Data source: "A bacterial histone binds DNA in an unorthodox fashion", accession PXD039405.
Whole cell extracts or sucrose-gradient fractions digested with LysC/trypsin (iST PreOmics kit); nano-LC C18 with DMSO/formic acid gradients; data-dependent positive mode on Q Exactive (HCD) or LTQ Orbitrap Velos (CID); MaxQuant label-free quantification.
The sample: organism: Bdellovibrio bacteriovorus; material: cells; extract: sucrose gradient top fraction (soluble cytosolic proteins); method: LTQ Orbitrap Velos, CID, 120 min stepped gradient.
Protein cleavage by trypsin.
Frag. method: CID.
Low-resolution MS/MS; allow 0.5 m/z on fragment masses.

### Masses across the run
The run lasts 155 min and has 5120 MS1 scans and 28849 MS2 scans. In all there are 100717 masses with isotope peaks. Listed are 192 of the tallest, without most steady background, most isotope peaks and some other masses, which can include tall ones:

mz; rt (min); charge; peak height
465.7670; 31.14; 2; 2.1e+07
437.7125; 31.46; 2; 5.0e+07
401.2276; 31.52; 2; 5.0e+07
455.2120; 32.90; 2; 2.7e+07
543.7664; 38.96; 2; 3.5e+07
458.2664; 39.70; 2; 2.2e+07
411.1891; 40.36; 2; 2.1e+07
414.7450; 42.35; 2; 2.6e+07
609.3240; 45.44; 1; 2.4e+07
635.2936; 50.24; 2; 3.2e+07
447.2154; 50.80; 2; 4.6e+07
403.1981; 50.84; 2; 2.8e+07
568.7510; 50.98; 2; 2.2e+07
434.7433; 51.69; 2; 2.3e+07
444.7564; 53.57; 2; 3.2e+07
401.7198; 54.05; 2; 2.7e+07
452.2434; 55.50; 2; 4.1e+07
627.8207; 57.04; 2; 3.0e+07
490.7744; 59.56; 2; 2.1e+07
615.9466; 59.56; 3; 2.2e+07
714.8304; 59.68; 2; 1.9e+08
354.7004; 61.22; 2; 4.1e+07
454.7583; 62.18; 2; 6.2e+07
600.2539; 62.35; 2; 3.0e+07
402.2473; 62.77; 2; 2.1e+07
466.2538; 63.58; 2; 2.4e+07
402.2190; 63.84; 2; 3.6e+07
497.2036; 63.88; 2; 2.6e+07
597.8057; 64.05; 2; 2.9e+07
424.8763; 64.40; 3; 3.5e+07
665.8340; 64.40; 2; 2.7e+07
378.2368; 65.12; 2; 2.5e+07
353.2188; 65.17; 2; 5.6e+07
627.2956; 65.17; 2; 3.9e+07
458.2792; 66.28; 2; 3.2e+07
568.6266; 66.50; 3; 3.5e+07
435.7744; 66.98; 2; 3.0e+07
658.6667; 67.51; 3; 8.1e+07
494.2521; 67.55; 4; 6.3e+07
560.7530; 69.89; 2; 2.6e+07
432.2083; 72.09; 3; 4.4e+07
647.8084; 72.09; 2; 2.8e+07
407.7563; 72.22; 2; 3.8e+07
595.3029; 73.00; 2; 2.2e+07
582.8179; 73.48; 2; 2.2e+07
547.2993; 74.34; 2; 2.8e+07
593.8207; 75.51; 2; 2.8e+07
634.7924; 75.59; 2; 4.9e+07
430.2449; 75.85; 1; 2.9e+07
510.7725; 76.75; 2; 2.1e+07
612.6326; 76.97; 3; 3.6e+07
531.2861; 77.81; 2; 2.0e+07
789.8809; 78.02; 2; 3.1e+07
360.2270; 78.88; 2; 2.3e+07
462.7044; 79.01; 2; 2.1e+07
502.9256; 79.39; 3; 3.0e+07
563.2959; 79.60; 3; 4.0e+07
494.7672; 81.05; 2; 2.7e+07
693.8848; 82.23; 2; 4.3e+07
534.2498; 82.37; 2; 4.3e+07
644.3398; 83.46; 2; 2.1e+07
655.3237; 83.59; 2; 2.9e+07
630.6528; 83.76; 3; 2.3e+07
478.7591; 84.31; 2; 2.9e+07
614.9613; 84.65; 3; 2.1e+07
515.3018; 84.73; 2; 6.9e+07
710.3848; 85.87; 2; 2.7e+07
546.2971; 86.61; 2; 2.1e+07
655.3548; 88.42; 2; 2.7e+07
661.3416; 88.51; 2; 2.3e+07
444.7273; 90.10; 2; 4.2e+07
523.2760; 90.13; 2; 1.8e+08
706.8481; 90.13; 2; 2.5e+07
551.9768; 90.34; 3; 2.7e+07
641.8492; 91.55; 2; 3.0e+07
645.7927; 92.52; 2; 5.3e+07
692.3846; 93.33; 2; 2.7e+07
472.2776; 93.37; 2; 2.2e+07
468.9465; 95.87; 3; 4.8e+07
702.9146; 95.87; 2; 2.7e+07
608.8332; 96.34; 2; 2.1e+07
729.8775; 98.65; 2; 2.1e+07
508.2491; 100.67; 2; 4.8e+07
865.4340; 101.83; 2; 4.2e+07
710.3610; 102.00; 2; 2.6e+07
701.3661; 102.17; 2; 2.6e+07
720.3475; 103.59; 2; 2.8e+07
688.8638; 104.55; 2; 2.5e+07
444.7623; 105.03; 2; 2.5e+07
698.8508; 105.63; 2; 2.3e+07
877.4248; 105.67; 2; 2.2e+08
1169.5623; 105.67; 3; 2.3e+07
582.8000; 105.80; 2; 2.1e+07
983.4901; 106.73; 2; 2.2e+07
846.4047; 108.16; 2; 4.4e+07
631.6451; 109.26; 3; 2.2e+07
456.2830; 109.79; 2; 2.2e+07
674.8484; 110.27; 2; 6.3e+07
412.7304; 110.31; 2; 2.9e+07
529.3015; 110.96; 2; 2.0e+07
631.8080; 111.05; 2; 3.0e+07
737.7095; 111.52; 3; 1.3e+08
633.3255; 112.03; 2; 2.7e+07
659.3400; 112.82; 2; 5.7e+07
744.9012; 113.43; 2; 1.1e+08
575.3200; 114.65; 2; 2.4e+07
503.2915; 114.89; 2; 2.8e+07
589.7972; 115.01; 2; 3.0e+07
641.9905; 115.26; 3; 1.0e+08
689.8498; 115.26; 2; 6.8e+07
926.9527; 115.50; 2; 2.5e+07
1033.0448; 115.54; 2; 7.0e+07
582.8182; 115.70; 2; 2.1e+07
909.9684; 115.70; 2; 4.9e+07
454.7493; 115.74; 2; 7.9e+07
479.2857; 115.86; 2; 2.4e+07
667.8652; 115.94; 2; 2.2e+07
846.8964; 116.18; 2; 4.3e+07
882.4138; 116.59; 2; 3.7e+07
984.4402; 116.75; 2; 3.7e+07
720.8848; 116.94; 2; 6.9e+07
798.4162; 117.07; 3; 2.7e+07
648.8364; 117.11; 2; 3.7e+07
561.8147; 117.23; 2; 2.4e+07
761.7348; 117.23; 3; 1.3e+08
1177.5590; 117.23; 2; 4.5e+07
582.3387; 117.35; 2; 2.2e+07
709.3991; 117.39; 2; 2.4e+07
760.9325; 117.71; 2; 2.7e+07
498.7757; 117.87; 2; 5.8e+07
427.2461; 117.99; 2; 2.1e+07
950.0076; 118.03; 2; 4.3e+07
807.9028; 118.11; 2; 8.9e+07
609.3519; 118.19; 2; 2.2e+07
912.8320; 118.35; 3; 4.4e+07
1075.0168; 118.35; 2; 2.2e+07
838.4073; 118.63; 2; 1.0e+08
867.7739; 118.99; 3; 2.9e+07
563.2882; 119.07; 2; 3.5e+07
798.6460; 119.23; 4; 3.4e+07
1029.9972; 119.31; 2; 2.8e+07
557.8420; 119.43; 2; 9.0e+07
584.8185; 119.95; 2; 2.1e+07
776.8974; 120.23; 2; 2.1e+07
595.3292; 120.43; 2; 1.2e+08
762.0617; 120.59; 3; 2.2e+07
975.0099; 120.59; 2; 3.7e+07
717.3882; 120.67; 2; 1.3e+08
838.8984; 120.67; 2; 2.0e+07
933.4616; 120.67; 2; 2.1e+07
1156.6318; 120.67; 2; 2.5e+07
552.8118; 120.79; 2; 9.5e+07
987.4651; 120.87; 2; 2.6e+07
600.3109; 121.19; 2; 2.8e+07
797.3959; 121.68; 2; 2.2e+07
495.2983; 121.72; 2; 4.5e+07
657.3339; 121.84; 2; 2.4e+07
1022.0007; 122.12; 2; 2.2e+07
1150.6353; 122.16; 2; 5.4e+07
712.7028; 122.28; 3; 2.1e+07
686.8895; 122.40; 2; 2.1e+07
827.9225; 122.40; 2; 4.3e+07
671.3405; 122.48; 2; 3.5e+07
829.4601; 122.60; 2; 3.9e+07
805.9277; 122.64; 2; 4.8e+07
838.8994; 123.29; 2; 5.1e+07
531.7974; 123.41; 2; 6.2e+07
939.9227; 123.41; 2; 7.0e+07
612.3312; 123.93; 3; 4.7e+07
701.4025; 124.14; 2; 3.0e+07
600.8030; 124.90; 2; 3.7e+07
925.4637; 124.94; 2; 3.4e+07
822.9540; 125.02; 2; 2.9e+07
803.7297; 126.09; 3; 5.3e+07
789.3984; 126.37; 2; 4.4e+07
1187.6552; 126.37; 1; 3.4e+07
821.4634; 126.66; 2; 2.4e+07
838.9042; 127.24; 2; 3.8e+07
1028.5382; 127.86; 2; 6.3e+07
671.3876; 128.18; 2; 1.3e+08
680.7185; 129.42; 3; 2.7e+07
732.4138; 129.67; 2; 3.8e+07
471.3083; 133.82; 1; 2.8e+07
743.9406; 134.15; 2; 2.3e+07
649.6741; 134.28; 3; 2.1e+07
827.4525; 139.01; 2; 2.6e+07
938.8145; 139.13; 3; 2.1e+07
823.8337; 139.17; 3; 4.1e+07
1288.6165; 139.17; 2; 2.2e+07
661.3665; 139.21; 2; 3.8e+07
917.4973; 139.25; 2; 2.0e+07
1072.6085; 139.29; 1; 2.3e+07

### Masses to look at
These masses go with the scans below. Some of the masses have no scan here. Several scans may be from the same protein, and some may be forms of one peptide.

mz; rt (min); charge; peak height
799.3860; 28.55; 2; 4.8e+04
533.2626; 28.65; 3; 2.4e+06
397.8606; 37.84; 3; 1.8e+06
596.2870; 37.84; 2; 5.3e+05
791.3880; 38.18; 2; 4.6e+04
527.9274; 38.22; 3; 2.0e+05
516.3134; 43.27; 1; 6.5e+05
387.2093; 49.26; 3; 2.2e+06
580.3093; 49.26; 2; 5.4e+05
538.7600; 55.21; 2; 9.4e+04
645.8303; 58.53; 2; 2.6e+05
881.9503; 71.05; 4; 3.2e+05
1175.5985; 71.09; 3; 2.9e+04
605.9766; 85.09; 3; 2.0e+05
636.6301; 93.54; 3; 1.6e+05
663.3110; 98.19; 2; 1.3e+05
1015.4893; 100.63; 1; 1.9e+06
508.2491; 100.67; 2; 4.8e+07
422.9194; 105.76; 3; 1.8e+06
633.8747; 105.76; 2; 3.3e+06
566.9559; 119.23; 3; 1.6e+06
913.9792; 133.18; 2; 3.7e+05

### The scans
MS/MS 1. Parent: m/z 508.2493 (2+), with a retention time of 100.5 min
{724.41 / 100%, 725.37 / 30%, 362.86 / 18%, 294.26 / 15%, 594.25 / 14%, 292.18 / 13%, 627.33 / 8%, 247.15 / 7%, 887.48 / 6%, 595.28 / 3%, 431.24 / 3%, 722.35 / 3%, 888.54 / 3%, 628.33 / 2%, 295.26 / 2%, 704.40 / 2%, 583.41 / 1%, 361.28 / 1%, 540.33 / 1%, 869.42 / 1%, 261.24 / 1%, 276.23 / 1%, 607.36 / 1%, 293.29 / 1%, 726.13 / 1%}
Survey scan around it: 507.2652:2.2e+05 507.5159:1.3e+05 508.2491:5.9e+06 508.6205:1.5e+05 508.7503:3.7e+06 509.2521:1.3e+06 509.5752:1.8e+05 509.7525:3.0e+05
Best hit: GAYPFADFK 99%
From: Disulfide interchange protein (Bd0789, Q6MPQ8)
What each peak is: y2-H2O at 276.23, b3 at 292.18, y2 at 294.26, y6++ at 362.86, b6 at 607.36, y5 at 627.33, y5 isotope at 628.33, b7 at 722.35, y6 at 724.41, y6 isotope at 725.37, y7 at 887.48, y7 isotope at 888.54

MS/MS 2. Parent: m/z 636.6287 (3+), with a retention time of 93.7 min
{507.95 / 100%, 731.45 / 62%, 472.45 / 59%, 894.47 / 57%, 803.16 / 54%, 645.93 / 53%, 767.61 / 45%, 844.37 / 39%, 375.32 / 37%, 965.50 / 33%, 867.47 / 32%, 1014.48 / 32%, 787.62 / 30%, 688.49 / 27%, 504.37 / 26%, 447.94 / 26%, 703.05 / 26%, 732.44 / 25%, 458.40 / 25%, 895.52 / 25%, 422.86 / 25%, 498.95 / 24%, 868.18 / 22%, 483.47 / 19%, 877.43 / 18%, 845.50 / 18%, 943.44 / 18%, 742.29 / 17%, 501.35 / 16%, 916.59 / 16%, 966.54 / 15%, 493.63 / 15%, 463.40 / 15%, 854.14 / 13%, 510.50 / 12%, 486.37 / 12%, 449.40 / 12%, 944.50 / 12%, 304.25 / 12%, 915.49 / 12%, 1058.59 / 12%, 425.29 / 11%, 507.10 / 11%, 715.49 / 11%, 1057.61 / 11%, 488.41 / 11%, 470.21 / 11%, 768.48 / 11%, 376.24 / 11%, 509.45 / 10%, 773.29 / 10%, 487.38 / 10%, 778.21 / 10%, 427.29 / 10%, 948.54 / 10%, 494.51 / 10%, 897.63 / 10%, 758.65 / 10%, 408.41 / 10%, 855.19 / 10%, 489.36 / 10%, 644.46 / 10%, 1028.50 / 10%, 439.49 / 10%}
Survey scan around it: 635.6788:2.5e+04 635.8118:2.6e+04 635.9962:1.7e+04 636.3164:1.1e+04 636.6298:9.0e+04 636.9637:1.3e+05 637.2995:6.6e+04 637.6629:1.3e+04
Best hit: QDREDEAVAYLNEAER 99%
From: Uncharacterized protein (Bd3761, Q6MH04)
What each peak is: y2 at 304.25, y3 at 375.32, y3 isotope at 376.24, b7++ at 422.86, y7++ at 447.94, b8-H2O++ at 463.40, b8++ at 472.45, y8++ at 483.47, b9-H2O++ at 498.95, y4 at 504.37, b9++ at 507.95, b11++ at 645.93, b12++ at 703.05, y6 at 731.45, y6 isotope at 732.44, b13++ at 767.61, b6 at 773.29, b14++ at 803.16, b7 at 844.37, b7 isotope at 845.50, b15++ at 867.47, y7-NH3 at 877.43, y7 at 894.47, y7 isotope at 895.52, b8 at 943.44, b8 isotope at 944.50, y8 at 965.50, y8 isotope at 966.54, b9 at 1014.48

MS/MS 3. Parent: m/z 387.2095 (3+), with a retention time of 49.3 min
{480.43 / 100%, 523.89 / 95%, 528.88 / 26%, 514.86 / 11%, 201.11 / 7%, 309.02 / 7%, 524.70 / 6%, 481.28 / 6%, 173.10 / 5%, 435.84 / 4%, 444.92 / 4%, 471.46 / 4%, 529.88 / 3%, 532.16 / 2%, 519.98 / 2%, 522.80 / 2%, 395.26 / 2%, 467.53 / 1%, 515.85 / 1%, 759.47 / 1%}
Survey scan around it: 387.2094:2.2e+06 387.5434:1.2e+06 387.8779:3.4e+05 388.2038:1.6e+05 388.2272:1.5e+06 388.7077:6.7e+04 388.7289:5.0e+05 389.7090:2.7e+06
Best hit: LSAEQVHTFK 99%
From: Transcriptional regulator (Bd3830, Q6MGU1)
What each peak is: a2 at 173.10, b2 at 201.11, y3 at 395.26, y7-H2O++ at 435.84, y7++ at 444.92, y8-H2O++ at 471.46, y8++ at 480.43, y9-H2O++ at 514.86, y9++ at 523.89, y4 at 532.16, y6 at 759.47

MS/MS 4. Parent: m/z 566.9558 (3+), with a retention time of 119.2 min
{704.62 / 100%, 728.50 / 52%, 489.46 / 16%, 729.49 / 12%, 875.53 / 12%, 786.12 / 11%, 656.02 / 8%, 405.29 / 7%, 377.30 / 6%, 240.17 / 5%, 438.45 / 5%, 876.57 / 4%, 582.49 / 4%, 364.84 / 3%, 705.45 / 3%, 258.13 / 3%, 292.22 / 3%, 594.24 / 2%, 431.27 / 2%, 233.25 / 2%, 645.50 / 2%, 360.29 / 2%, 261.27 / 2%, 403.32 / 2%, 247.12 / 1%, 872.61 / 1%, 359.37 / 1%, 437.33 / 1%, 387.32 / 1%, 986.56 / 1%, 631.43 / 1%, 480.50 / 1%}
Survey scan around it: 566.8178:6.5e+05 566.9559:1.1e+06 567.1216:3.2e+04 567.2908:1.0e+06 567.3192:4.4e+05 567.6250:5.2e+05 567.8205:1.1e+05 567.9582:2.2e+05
Best hit: GAYPFADFK(cam)EIIDR 60%
From: Disulfide interchange protein (Bd0789, Q6MPQ8), if the peptide is right
What each peak is: b3 at 292.22, y7++ at 489.46, y9++ at 582.49, y10++ at 656.02, y11++ at 704.62, y12++ at 786.12

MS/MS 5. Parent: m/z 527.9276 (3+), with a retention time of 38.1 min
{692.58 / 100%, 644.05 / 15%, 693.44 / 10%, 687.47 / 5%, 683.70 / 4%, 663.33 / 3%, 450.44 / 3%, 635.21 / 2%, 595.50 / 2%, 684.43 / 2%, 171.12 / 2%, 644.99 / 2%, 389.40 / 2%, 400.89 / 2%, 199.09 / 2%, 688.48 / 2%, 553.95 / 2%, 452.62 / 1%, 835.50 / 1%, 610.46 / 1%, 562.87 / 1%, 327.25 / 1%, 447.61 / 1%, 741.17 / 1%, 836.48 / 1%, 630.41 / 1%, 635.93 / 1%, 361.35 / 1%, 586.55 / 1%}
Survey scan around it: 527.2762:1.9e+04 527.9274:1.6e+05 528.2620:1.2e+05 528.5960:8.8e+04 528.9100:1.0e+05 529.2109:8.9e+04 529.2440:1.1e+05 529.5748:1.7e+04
Best hit: TPPPTSSNHGMQSLK 99%
From: Transcriptional regulator (Bd3830, Q6MGU1)
What each peak is: a2 at 171.12, y11++ at 595.50, y12++ at 644.05, y6 at 663.33, y13++ at 692.58

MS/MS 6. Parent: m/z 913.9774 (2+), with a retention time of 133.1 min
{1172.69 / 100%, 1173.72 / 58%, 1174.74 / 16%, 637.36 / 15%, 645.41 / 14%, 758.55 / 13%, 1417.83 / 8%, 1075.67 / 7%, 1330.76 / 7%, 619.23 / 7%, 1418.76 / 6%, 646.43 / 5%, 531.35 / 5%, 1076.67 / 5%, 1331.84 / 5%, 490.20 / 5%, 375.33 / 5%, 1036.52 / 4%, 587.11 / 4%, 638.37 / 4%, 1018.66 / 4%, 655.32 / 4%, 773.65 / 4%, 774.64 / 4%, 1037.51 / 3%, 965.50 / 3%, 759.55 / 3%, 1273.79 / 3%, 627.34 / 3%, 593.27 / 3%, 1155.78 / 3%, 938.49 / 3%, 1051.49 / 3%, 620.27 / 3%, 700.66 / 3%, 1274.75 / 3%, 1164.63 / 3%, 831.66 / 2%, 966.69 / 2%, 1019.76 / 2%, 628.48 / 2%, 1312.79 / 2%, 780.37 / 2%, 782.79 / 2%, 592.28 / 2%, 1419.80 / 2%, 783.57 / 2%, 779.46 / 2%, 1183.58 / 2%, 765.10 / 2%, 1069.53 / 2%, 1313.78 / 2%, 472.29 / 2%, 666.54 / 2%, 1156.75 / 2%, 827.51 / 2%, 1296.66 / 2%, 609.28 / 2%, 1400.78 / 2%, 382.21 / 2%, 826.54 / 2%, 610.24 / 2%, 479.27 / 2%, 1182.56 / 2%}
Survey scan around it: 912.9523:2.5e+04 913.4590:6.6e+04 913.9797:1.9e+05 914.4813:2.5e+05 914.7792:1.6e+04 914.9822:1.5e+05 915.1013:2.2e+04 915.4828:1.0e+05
Best hit: FN(deam)FSGTPGFLINGVSLR 90%
From: Disulfide interchange protein (Bd0789, Q6MPQ8)
What each peak is: y3 at 375.33, a3 at 382.21, b4-H2O at 479.27, y5 at 531.35, b6-H2O or y12++ at 637.36, y6 at 645.41, y6 isotope at 646.43, b6 at 655.32, y7 at 758.55, y7 isotope at 759.55, b9-H2O at 938.49, y9 at 1018.66, y9 isotope at 1019.76, b10-H2O at 1051.49, b10 at 1069.53, y10 at 1075.67, y10 isotope at 1076.67, y11-NH3 at 1155.78, y11-NH3 isotope at 1156.75, b11-H2O at 1164.63, y11 at 1172.69, y11 isotope at 1173.72, y12 at 1273.79, y12 isotope at 1274.75, b12 at 1296.66, y13-H2O at 1312.79, y13 at 1330.76, y13 isotope at 1331.84, y14 at 1417.83, y14 isotope at 1418.76

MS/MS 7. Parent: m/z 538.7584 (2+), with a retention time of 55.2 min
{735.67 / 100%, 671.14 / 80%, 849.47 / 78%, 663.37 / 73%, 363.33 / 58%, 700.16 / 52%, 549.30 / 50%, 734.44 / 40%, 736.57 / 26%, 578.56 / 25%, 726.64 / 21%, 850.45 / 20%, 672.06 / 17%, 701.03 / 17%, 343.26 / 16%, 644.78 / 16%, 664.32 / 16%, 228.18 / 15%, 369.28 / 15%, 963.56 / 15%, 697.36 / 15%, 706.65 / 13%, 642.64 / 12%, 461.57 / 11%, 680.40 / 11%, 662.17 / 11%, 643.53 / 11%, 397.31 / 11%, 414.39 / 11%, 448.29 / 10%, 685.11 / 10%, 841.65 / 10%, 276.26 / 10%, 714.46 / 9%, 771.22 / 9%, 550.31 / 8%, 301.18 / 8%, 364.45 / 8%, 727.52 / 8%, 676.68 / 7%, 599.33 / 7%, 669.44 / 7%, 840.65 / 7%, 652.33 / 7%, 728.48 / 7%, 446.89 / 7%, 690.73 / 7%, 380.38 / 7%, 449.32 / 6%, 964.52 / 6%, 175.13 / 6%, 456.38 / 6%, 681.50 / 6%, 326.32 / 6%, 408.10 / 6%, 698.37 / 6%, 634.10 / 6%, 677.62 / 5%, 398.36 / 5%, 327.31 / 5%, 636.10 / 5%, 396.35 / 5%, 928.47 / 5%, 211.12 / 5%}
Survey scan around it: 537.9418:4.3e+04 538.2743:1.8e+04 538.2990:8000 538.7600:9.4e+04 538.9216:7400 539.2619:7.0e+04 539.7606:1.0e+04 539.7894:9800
Best hit: LNDANWSTR 99%
From: Uncharacterized protein (Bd3761, Q6MH04)
What each peak is: y1 at 175.13, b2-NH3 at 211.12, b2 at 228.18, y2 at 276.26, b3-NH3 at 326.32, b3 at 343.26, y3 at 363.33, y3 isotope at 364.45, b4-H2O at 396.35, b4-NH3 at 397.31, b4 at 414.39, y4 at 549.30, y4 isotope at 550.31, y5 at 663.37, y5 isotope at 664.32, b6-NH3 at 697.36, b6-NH3 isotope at 698.37, b6 at 714.46, y6 at 734.44, y7 at 849.47, y7 isotope at 850.45, y8 at 963.56, y8 isotope at 964.52

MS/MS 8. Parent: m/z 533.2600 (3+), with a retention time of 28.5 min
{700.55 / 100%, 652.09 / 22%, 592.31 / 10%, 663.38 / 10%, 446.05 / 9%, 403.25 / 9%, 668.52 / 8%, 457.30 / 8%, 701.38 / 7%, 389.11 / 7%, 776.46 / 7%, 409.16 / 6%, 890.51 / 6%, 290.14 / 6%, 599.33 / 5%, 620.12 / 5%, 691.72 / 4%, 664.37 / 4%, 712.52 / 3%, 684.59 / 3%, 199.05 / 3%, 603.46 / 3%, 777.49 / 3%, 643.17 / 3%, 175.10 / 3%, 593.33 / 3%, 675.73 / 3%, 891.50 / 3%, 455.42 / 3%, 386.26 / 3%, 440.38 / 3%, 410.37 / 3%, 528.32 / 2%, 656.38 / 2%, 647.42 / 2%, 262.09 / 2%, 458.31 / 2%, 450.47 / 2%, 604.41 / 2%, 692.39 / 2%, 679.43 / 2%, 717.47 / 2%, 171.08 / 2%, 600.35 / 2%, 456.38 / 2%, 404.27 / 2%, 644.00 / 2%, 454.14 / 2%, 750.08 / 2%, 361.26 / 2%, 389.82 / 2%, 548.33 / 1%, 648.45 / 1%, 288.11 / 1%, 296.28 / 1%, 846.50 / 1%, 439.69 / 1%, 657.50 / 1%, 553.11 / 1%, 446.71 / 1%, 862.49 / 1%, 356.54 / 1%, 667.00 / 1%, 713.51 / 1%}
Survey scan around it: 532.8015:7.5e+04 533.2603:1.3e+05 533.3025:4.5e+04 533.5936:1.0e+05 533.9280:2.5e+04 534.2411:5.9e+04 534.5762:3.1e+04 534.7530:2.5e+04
Against scan 5, this peptide measures about 16.00 Da heavier. Shifted by that mass, divided by the ion's charge: scan 5's y11++ to 603.46, y12++ to 652.09, y13++ to 700.55.
Best hit: TPPPTSSNHGM(ox)QSLK 98%
From: Transcriptional regulator (Bd3830, Q6MGU1)
What each peak is: b2 at 199.05, y11++ at 603.46, y12++ at 652.09, b7 at 668.52, y13++ at 700.55

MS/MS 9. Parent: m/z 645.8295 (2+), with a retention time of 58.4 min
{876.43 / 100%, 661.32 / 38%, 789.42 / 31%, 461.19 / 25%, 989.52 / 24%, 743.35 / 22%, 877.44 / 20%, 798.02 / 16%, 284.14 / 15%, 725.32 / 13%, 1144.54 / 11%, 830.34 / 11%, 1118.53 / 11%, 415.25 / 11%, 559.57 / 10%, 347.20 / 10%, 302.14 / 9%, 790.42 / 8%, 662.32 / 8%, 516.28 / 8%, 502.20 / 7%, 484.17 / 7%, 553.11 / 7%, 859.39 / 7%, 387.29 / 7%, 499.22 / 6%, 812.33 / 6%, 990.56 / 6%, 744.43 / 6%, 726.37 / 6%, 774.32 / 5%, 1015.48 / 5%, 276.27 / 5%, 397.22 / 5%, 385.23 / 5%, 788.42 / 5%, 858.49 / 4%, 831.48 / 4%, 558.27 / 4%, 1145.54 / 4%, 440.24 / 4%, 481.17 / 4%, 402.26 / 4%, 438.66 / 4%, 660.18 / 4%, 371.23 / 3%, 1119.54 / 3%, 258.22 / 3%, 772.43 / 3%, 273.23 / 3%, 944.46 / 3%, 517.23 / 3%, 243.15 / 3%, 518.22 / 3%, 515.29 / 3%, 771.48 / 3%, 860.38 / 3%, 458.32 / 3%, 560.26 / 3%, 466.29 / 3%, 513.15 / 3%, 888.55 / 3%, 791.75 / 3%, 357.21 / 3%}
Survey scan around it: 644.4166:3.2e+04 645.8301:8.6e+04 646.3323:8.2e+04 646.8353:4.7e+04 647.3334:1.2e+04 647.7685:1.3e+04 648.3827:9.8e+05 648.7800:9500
Best hit: ATEISQISNAEK 99%
From: Uncharacterized protein (Bd3761, Q6MH04)
What each peak is: y2-H2O at 258.22, y2 at 276.27, b3-H2O at 284.14, b3 at 302.14, y3 at 347.20, a4 at 387.29, b4-H2O at 397.22, b4 at 415.25, y4 at 461.19, b5-H2O at 484.17, b5 at 502.20, y6 at 661.32, y6 isotope at 662.32, b7-H2O at 725.32, b7 at 743.35, b7 isotope at 744.43, y7-H2O at 771.48, y7-NH3 at 772.43, y7 at 789.42, y7 isotope at 790.42, b8-H2O at 812.33, b8 at 830.34, b8 isotope at 831.48, y8-H2O at 858.49, y8-NH3 at 859.39, y8-NH3 isotope at 860.38, y8 at 876.43, y8 isotope at 877.44, b9 at 944.46, y9 at 989.52, y9 isotope at 990.56, b10 at 1015.48, y10 at 1118.53, y10 isotope at 1119.54, b11 at 1144.54, b11 isotope at 1145.54

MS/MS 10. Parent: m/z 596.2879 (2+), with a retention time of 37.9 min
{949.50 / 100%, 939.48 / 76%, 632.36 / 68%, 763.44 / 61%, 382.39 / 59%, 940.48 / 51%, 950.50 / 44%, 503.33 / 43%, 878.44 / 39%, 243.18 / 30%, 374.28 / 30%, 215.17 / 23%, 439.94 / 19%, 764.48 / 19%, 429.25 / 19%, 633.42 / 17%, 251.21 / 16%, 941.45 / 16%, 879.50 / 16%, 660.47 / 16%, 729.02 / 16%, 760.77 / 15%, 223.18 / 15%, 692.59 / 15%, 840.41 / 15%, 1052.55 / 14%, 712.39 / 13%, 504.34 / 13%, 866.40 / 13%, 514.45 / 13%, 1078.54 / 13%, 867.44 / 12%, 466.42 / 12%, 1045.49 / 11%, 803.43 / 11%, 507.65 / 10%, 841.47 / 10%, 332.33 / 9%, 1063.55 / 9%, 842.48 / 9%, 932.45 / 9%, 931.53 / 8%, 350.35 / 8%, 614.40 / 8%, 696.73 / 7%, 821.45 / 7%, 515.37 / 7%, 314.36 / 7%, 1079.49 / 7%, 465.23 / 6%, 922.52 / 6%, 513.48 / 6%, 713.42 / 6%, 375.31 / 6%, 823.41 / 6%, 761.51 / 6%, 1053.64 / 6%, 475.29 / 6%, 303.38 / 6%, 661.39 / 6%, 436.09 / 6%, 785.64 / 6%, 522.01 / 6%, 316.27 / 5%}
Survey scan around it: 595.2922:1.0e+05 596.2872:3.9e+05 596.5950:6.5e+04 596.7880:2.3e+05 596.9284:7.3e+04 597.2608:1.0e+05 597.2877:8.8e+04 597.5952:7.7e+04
Best hit: IEADMEEARK 99%
From: Disulfide interchange protein (Bd0789, Q6MPQ8)
What each peak is: a2 at 215.17, b2 at 243.18, y2 at 303.38, b3 at 314.36, y3 at 374.28, y3 isotope at 375.31, y6++ at 382.39, b4 at 429.25, y7++ at 439.94, y8-H2O++ at 466.42, y8++ at 475.29, y4 at 503.33, y4 isotope at 504.34, y5-H2O at 614.40, y5 at 632.36, y5 isotope at 633.42, y6 at 763.44, y6 isotope at 764.48, y7 at 878.44, y7 isotope at 879.50, y8-NH3 at 932.45, y8 at 949.50, y8 isotope at 950.50, b9 at 1045.49, y9 at 1078.54, y9 isotope at 1079.49

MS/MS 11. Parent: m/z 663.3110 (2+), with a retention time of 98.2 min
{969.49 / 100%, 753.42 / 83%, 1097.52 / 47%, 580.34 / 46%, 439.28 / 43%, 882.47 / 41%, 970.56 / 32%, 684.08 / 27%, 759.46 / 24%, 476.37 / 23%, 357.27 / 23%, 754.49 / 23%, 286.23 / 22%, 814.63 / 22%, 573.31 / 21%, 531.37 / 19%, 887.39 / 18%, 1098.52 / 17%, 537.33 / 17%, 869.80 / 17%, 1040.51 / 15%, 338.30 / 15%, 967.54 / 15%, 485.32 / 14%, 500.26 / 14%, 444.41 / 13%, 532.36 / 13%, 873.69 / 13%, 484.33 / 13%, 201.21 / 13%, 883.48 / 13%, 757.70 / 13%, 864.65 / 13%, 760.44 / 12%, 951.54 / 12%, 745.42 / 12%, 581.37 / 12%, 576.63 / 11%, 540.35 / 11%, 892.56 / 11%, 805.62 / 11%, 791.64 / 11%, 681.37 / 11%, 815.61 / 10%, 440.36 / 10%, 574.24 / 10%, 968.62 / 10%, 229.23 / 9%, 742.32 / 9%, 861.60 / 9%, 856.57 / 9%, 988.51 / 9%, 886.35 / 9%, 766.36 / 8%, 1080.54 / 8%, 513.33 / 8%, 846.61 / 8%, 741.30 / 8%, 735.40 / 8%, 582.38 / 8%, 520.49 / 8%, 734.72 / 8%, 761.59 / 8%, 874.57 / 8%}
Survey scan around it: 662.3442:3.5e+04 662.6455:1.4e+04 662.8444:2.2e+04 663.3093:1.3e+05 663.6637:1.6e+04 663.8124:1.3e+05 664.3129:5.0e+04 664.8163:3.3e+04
Best hit: DLGASEWQTYR 99%
From: Spermidine/putrescine transport system permease protein (potC, Q6MN42)
What each peak is: a2 at 201.21, b2 at 229.23, b3 at 286.23, y2 at 338.30, b4 at 357.27, y3 at 439.28, y3 isotope at 440.36, b5 at 444.41, y7++ at 485.32, b6 at 573.31, b6 isotope at 574.24, y5-H2O at 735.40, b7-H2O at 741.30, y5 at 753.42, y5 isotope at 754.49, b7 at 759.46, b7 isotope at 760.44, y6 at 882.47, y6 isotope at 883.48, b8 at 887.39, y7 at 969.49, y7 isotope at 970.56, b9 at 988.51, y8 at 1040.51, y9-NH3 at 1080.54, y9 at 1097.52, y9 isotope at 1098.52

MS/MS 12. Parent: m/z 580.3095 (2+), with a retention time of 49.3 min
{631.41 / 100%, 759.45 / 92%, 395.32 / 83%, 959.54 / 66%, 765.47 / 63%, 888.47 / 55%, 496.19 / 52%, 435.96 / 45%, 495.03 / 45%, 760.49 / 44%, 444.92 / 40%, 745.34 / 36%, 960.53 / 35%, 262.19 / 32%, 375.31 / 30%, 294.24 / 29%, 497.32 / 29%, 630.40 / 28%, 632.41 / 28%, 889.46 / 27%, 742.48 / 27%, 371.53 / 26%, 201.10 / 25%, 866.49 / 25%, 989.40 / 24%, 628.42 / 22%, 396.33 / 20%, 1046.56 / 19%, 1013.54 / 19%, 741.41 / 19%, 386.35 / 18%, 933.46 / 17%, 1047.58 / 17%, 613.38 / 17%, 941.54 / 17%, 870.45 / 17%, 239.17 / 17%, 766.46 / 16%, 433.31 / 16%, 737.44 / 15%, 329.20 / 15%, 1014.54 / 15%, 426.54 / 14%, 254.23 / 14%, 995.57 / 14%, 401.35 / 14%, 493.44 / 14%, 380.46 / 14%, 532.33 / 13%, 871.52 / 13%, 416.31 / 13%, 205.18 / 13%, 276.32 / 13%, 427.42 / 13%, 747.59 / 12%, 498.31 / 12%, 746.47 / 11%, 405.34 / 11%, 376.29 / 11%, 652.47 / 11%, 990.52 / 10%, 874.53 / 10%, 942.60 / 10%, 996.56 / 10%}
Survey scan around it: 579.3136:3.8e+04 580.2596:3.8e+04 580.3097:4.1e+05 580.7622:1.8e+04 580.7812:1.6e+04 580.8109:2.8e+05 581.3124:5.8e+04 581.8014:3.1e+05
Same neutral mass as scan 3, at another charge and at about the same time. Recurring here: that scan's b2, y3, y4, y6 and y7++.
Best hit: LSAEQVHTFK 99%
From: Transcriptional regulator (Bd3830, Q6MGU1)
What each peak is: b2 at 201.10, b3-H2O at 254.23, y2-H2O at 276.32, y2 at 294.24, y6++ at 380.46, y3 at 395.32, y3 isotope at 396.33, b4 at 401.35, y7++ at 444.92, y4 at 532.33, y5-H2O at 613.38, b6 at 628.42, y5 at 631.41, y5 isotope at 632.41, a7 at 737.44, y6-H2O at 741.41, y6-NH3 at 742.48, y6 at 759.45, y6 isotope at 760.49, b7 at 765.47, b7 isotope at 766.46, b8 at 866.49, y7-H2O at 870.45, y7 at 888.47, y7 isotope at 889.46, y8-H2O at 941.54, y8-H2O isotope at 942.60, y8 at 959.54, y8 isotope at 960.53, b9-H2O at 995.57, b9 at 1013.54, b9 isotope at 1014.54, y9 at 1046.56

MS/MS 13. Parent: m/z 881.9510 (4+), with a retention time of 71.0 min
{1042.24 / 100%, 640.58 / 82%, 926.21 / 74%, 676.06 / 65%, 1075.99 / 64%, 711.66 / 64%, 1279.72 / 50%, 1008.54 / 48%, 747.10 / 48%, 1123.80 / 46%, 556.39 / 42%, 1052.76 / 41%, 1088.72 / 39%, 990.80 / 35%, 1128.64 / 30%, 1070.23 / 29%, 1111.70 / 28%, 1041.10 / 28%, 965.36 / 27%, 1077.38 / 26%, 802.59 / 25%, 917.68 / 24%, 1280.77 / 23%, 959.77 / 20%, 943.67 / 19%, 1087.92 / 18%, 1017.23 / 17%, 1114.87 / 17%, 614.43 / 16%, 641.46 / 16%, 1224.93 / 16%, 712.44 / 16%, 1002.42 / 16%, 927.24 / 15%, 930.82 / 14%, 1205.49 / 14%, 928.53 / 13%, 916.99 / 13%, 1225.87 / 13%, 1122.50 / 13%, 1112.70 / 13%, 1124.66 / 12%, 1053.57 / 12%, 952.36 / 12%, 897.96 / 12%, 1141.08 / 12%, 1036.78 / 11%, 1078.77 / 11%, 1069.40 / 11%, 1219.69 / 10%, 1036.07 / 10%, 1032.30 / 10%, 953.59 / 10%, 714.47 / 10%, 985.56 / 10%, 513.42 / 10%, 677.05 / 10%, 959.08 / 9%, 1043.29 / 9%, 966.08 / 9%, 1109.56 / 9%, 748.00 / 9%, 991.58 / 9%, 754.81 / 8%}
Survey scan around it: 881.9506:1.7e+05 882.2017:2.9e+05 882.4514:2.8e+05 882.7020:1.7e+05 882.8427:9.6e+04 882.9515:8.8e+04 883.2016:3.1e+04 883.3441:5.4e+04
Best hit: AAGTTTESETKPAGAATEGTAEAAAPAPEATVTPIRK 99%
From: Transcriptional regulator (Bd3830, Q6MGU1)
What each peak is: y4 at 513.42, y10++ at 556.39, y5 at 614.43, y12++ at 640.58, y13++ at 676.06, y14++ at 711.66, y15++ at 747.10, b20++ or y19-H2O++ at 916.99, y19++ at 926.21, b21++ at 952.36, y20++ at 990.80, b22++ at 1017.23, y21++ at 1041.10, y32+++ at 1042.24, b23++ at 1052.76, b11 at 1077.38, b24++ at 1087.92, y10 at 1111.70, y10 isotope at 1112.70, b25++ at 1123.80, y26++ at 1224.93, y12 at 1279.72, y12 isotope at 1280.77

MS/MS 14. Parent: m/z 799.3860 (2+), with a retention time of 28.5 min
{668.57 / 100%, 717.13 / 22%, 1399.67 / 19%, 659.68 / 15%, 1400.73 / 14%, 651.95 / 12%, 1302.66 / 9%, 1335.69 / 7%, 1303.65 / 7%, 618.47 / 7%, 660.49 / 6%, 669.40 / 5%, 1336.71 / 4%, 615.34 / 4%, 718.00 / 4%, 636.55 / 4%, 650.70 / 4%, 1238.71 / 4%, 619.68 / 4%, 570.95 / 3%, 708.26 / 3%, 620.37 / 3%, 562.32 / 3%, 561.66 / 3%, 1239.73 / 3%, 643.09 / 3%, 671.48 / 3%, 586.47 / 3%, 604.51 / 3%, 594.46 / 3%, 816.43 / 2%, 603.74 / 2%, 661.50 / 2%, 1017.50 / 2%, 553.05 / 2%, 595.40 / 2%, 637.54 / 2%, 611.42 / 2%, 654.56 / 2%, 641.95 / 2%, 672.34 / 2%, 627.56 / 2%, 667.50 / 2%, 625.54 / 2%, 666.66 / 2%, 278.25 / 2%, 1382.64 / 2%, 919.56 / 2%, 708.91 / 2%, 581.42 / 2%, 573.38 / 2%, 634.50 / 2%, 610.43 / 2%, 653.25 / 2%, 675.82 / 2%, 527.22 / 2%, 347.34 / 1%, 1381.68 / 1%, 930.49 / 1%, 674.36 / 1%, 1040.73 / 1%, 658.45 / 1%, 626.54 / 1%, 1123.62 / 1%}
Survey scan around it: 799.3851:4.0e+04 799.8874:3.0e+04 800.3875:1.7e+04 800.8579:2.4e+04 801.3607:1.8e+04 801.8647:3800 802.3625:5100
Best hit: TPPPTSSNHGM(ox)QSLK 99%
From: Transcriptional regulator (Bd3830, Q6MGU1)
What each peak is: y12++ at 651.95, b7 at 668.57, b7 isotope at 669.40, y7 at 816.43, y9 at 1017.50, y12 at 1302.66, y12 isotope at 1303.65, y13 at 1399.67, y13 isotope at 1400.73

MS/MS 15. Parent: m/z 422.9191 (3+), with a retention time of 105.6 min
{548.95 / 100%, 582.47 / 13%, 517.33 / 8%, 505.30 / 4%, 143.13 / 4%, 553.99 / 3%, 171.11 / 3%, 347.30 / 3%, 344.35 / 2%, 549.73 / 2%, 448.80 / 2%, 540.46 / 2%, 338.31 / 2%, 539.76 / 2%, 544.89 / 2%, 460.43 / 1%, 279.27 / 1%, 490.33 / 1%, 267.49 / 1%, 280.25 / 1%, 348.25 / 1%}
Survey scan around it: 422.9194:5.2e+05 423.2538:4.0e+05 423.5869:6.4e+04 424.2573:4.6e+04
Best hit: GLSLHEIGLSLK 99%
From: Transcriptional regulator (Bd3830, Q6MGU1)
What each peak is: a2 at 143.13, b2 at 171.11, y3 at 347.30, y9++ at 505.30, y5 at 517.33, y10++ at 548.95

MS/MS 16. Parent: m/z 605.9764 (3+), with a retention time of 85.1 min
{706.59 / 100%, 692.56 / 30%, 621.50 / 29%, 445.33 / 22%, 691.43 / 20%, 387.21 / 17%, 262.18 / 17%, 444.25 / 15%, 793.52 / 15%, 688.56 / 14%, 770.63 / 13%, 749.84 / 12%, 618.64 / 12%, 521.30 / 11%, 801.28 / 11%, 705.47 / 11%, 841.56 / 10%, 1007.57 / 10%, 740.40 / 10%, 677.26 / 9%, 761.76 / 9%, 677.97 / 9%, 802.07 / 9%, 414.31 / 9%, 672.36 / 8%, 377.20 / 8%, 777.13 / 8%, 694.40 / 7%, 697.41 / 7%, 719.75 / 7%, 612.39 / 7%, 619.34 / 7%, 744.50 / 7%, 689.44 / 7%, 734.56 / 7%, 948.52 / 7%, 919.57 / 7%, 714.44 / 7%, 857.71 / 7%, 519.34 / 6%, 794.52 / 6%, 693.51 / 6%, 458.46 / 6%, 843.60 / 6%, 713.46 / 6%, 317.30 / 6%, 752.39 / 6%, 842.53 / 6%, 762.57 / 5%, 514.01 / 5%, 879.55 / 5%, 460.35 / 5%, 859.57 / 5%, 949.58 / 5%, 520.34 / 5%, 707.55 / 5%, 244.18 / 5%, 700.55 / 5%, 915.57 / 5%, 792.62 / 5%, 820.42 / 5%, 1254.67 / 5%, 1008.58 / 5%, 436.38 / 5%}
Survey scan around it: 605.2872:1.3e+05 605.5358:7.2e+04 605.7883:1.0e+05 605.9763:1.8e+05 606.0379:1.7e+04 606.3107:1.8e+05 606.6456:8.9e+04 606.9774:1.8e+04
Best hit: EFQGLHPQSTFVQAAR 99%
From: Uncharacterized protein (Bd3761, Q6MH04)
What each peak is: y3 at 317.30, a3 at 377.20, b3-H2O at 387.21, b4-H2O at 444.25, y4 at 445.33, y11++ at 621.50, y6 at 691.43, b6-H2O at 694.40, y13++ at 706.59, y14++ at 770.63, y8 at 879.55, b8-H2O at 919.57, y9 at 1007.57, y9 isotope at 1008.58, b11-H2O at 1254.67

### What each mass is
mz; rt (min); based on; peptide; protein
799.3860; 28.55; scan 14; TPPPTSSNHGM(ox)QSLK; Transcriptional regulator (Q6MGU1)
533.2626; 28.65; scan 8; TPPPTSSNHGM(ox)QSLK; Transcriptional regulator (Q6MGU1)
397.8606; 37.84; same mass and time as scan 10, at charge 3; IEADMEEARK; Disulfide interchange protein (Q6MPQ8)
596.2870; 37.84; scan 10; IEADMEEARK; Disulfide interchange protein (Q6MPQ8)
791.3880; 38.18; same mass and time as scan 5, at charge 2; TPPPTSSNHGMQSLK; Transcriptional regulator (Q6MGU1)
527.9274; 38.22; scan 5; TPPPTSSNHGMQSLK; Transcriptional regulator (Q6MGU1)
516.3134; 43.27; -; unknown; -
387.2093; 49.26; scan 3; LSAEQVHTFK; Transcriptional regulator (Q6MGU1)
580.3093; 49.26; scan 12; LSAEQVHTFK; Transcriptional regulator (Q6MGU1)
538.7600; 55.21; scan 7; LNDANWSTR; Uncharacterized protein (Q6MH04)
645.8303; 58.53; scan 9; ATEISQISNAEK; Uncharacterized protein (Q6MH04)
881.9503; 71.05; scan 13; AAGTTTESETKPAGAATEGTAEAAAPAPEATVTPIRK; Transcriptional regulator (Q6MGU1)
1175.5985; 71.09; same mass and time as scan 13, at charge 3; AAGTTTESETKPAGAATEGTAEAAAPAPEATVTPIRK; Transcriptional regulator (Q6MGU1)
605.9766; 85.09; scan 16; EFQGLHPQSTFVQAAR; Uncharacterized protein (Q6MH04)
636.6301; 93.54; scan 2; QDREDEAVAYLNEAER; Uncharacterized protein (Q6MH04)
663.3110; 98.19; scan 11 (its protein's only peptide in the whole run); DLGASEWQTYR; potC (rests on one peptide)
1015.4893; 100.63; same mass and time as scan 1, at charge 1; GAYPFADFK; Disulfide interchange protein (Q6MPQ8)
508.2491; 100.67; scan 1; GAYPFADFK; Disulfide interchange protein (Q6MPQ8)
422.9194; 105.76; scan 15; GLSLHEIGLSLK; Transcriptional regulator (Q6MGU1)
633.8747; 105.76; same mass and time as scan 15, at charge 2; GLSLHEIGLSLK; Transcriptional regulator (Q6MGU1)
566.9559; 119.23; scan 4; GAYPFADFK(cam)EIIDR (uncertain); Disulfide interchange protein (Q6MPQ8), if the peptide is right
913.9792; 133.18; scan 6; FN(deam)FSGTPGFLINGVSLR; Disulfide interchange protein (Q6MPQ8)

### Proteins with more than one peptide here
- Scans 1, 6 and 10: 3 peptides of Disulfide interchange protein (Bd0789, Q6MPQ8). These scans cover residues 214-249 of its 260 residues. Scan 4 may belong here too.
- Scans 2, 7, 9 and 16: 4 peptides of Uncharacterized protein (Bd3761, Q6MH04). These scans cover residues 32-43, 59-74, 163-178 and 236-244 of its 370 residues.
- Scans 3, 5, 8, 12, 13, 14 and 15: 4 peptides of Transcriptional regulator (Bd3830, Q6MGU1). These scans cover residues 16-27, 93-144 and 327-336 of its 374 residues.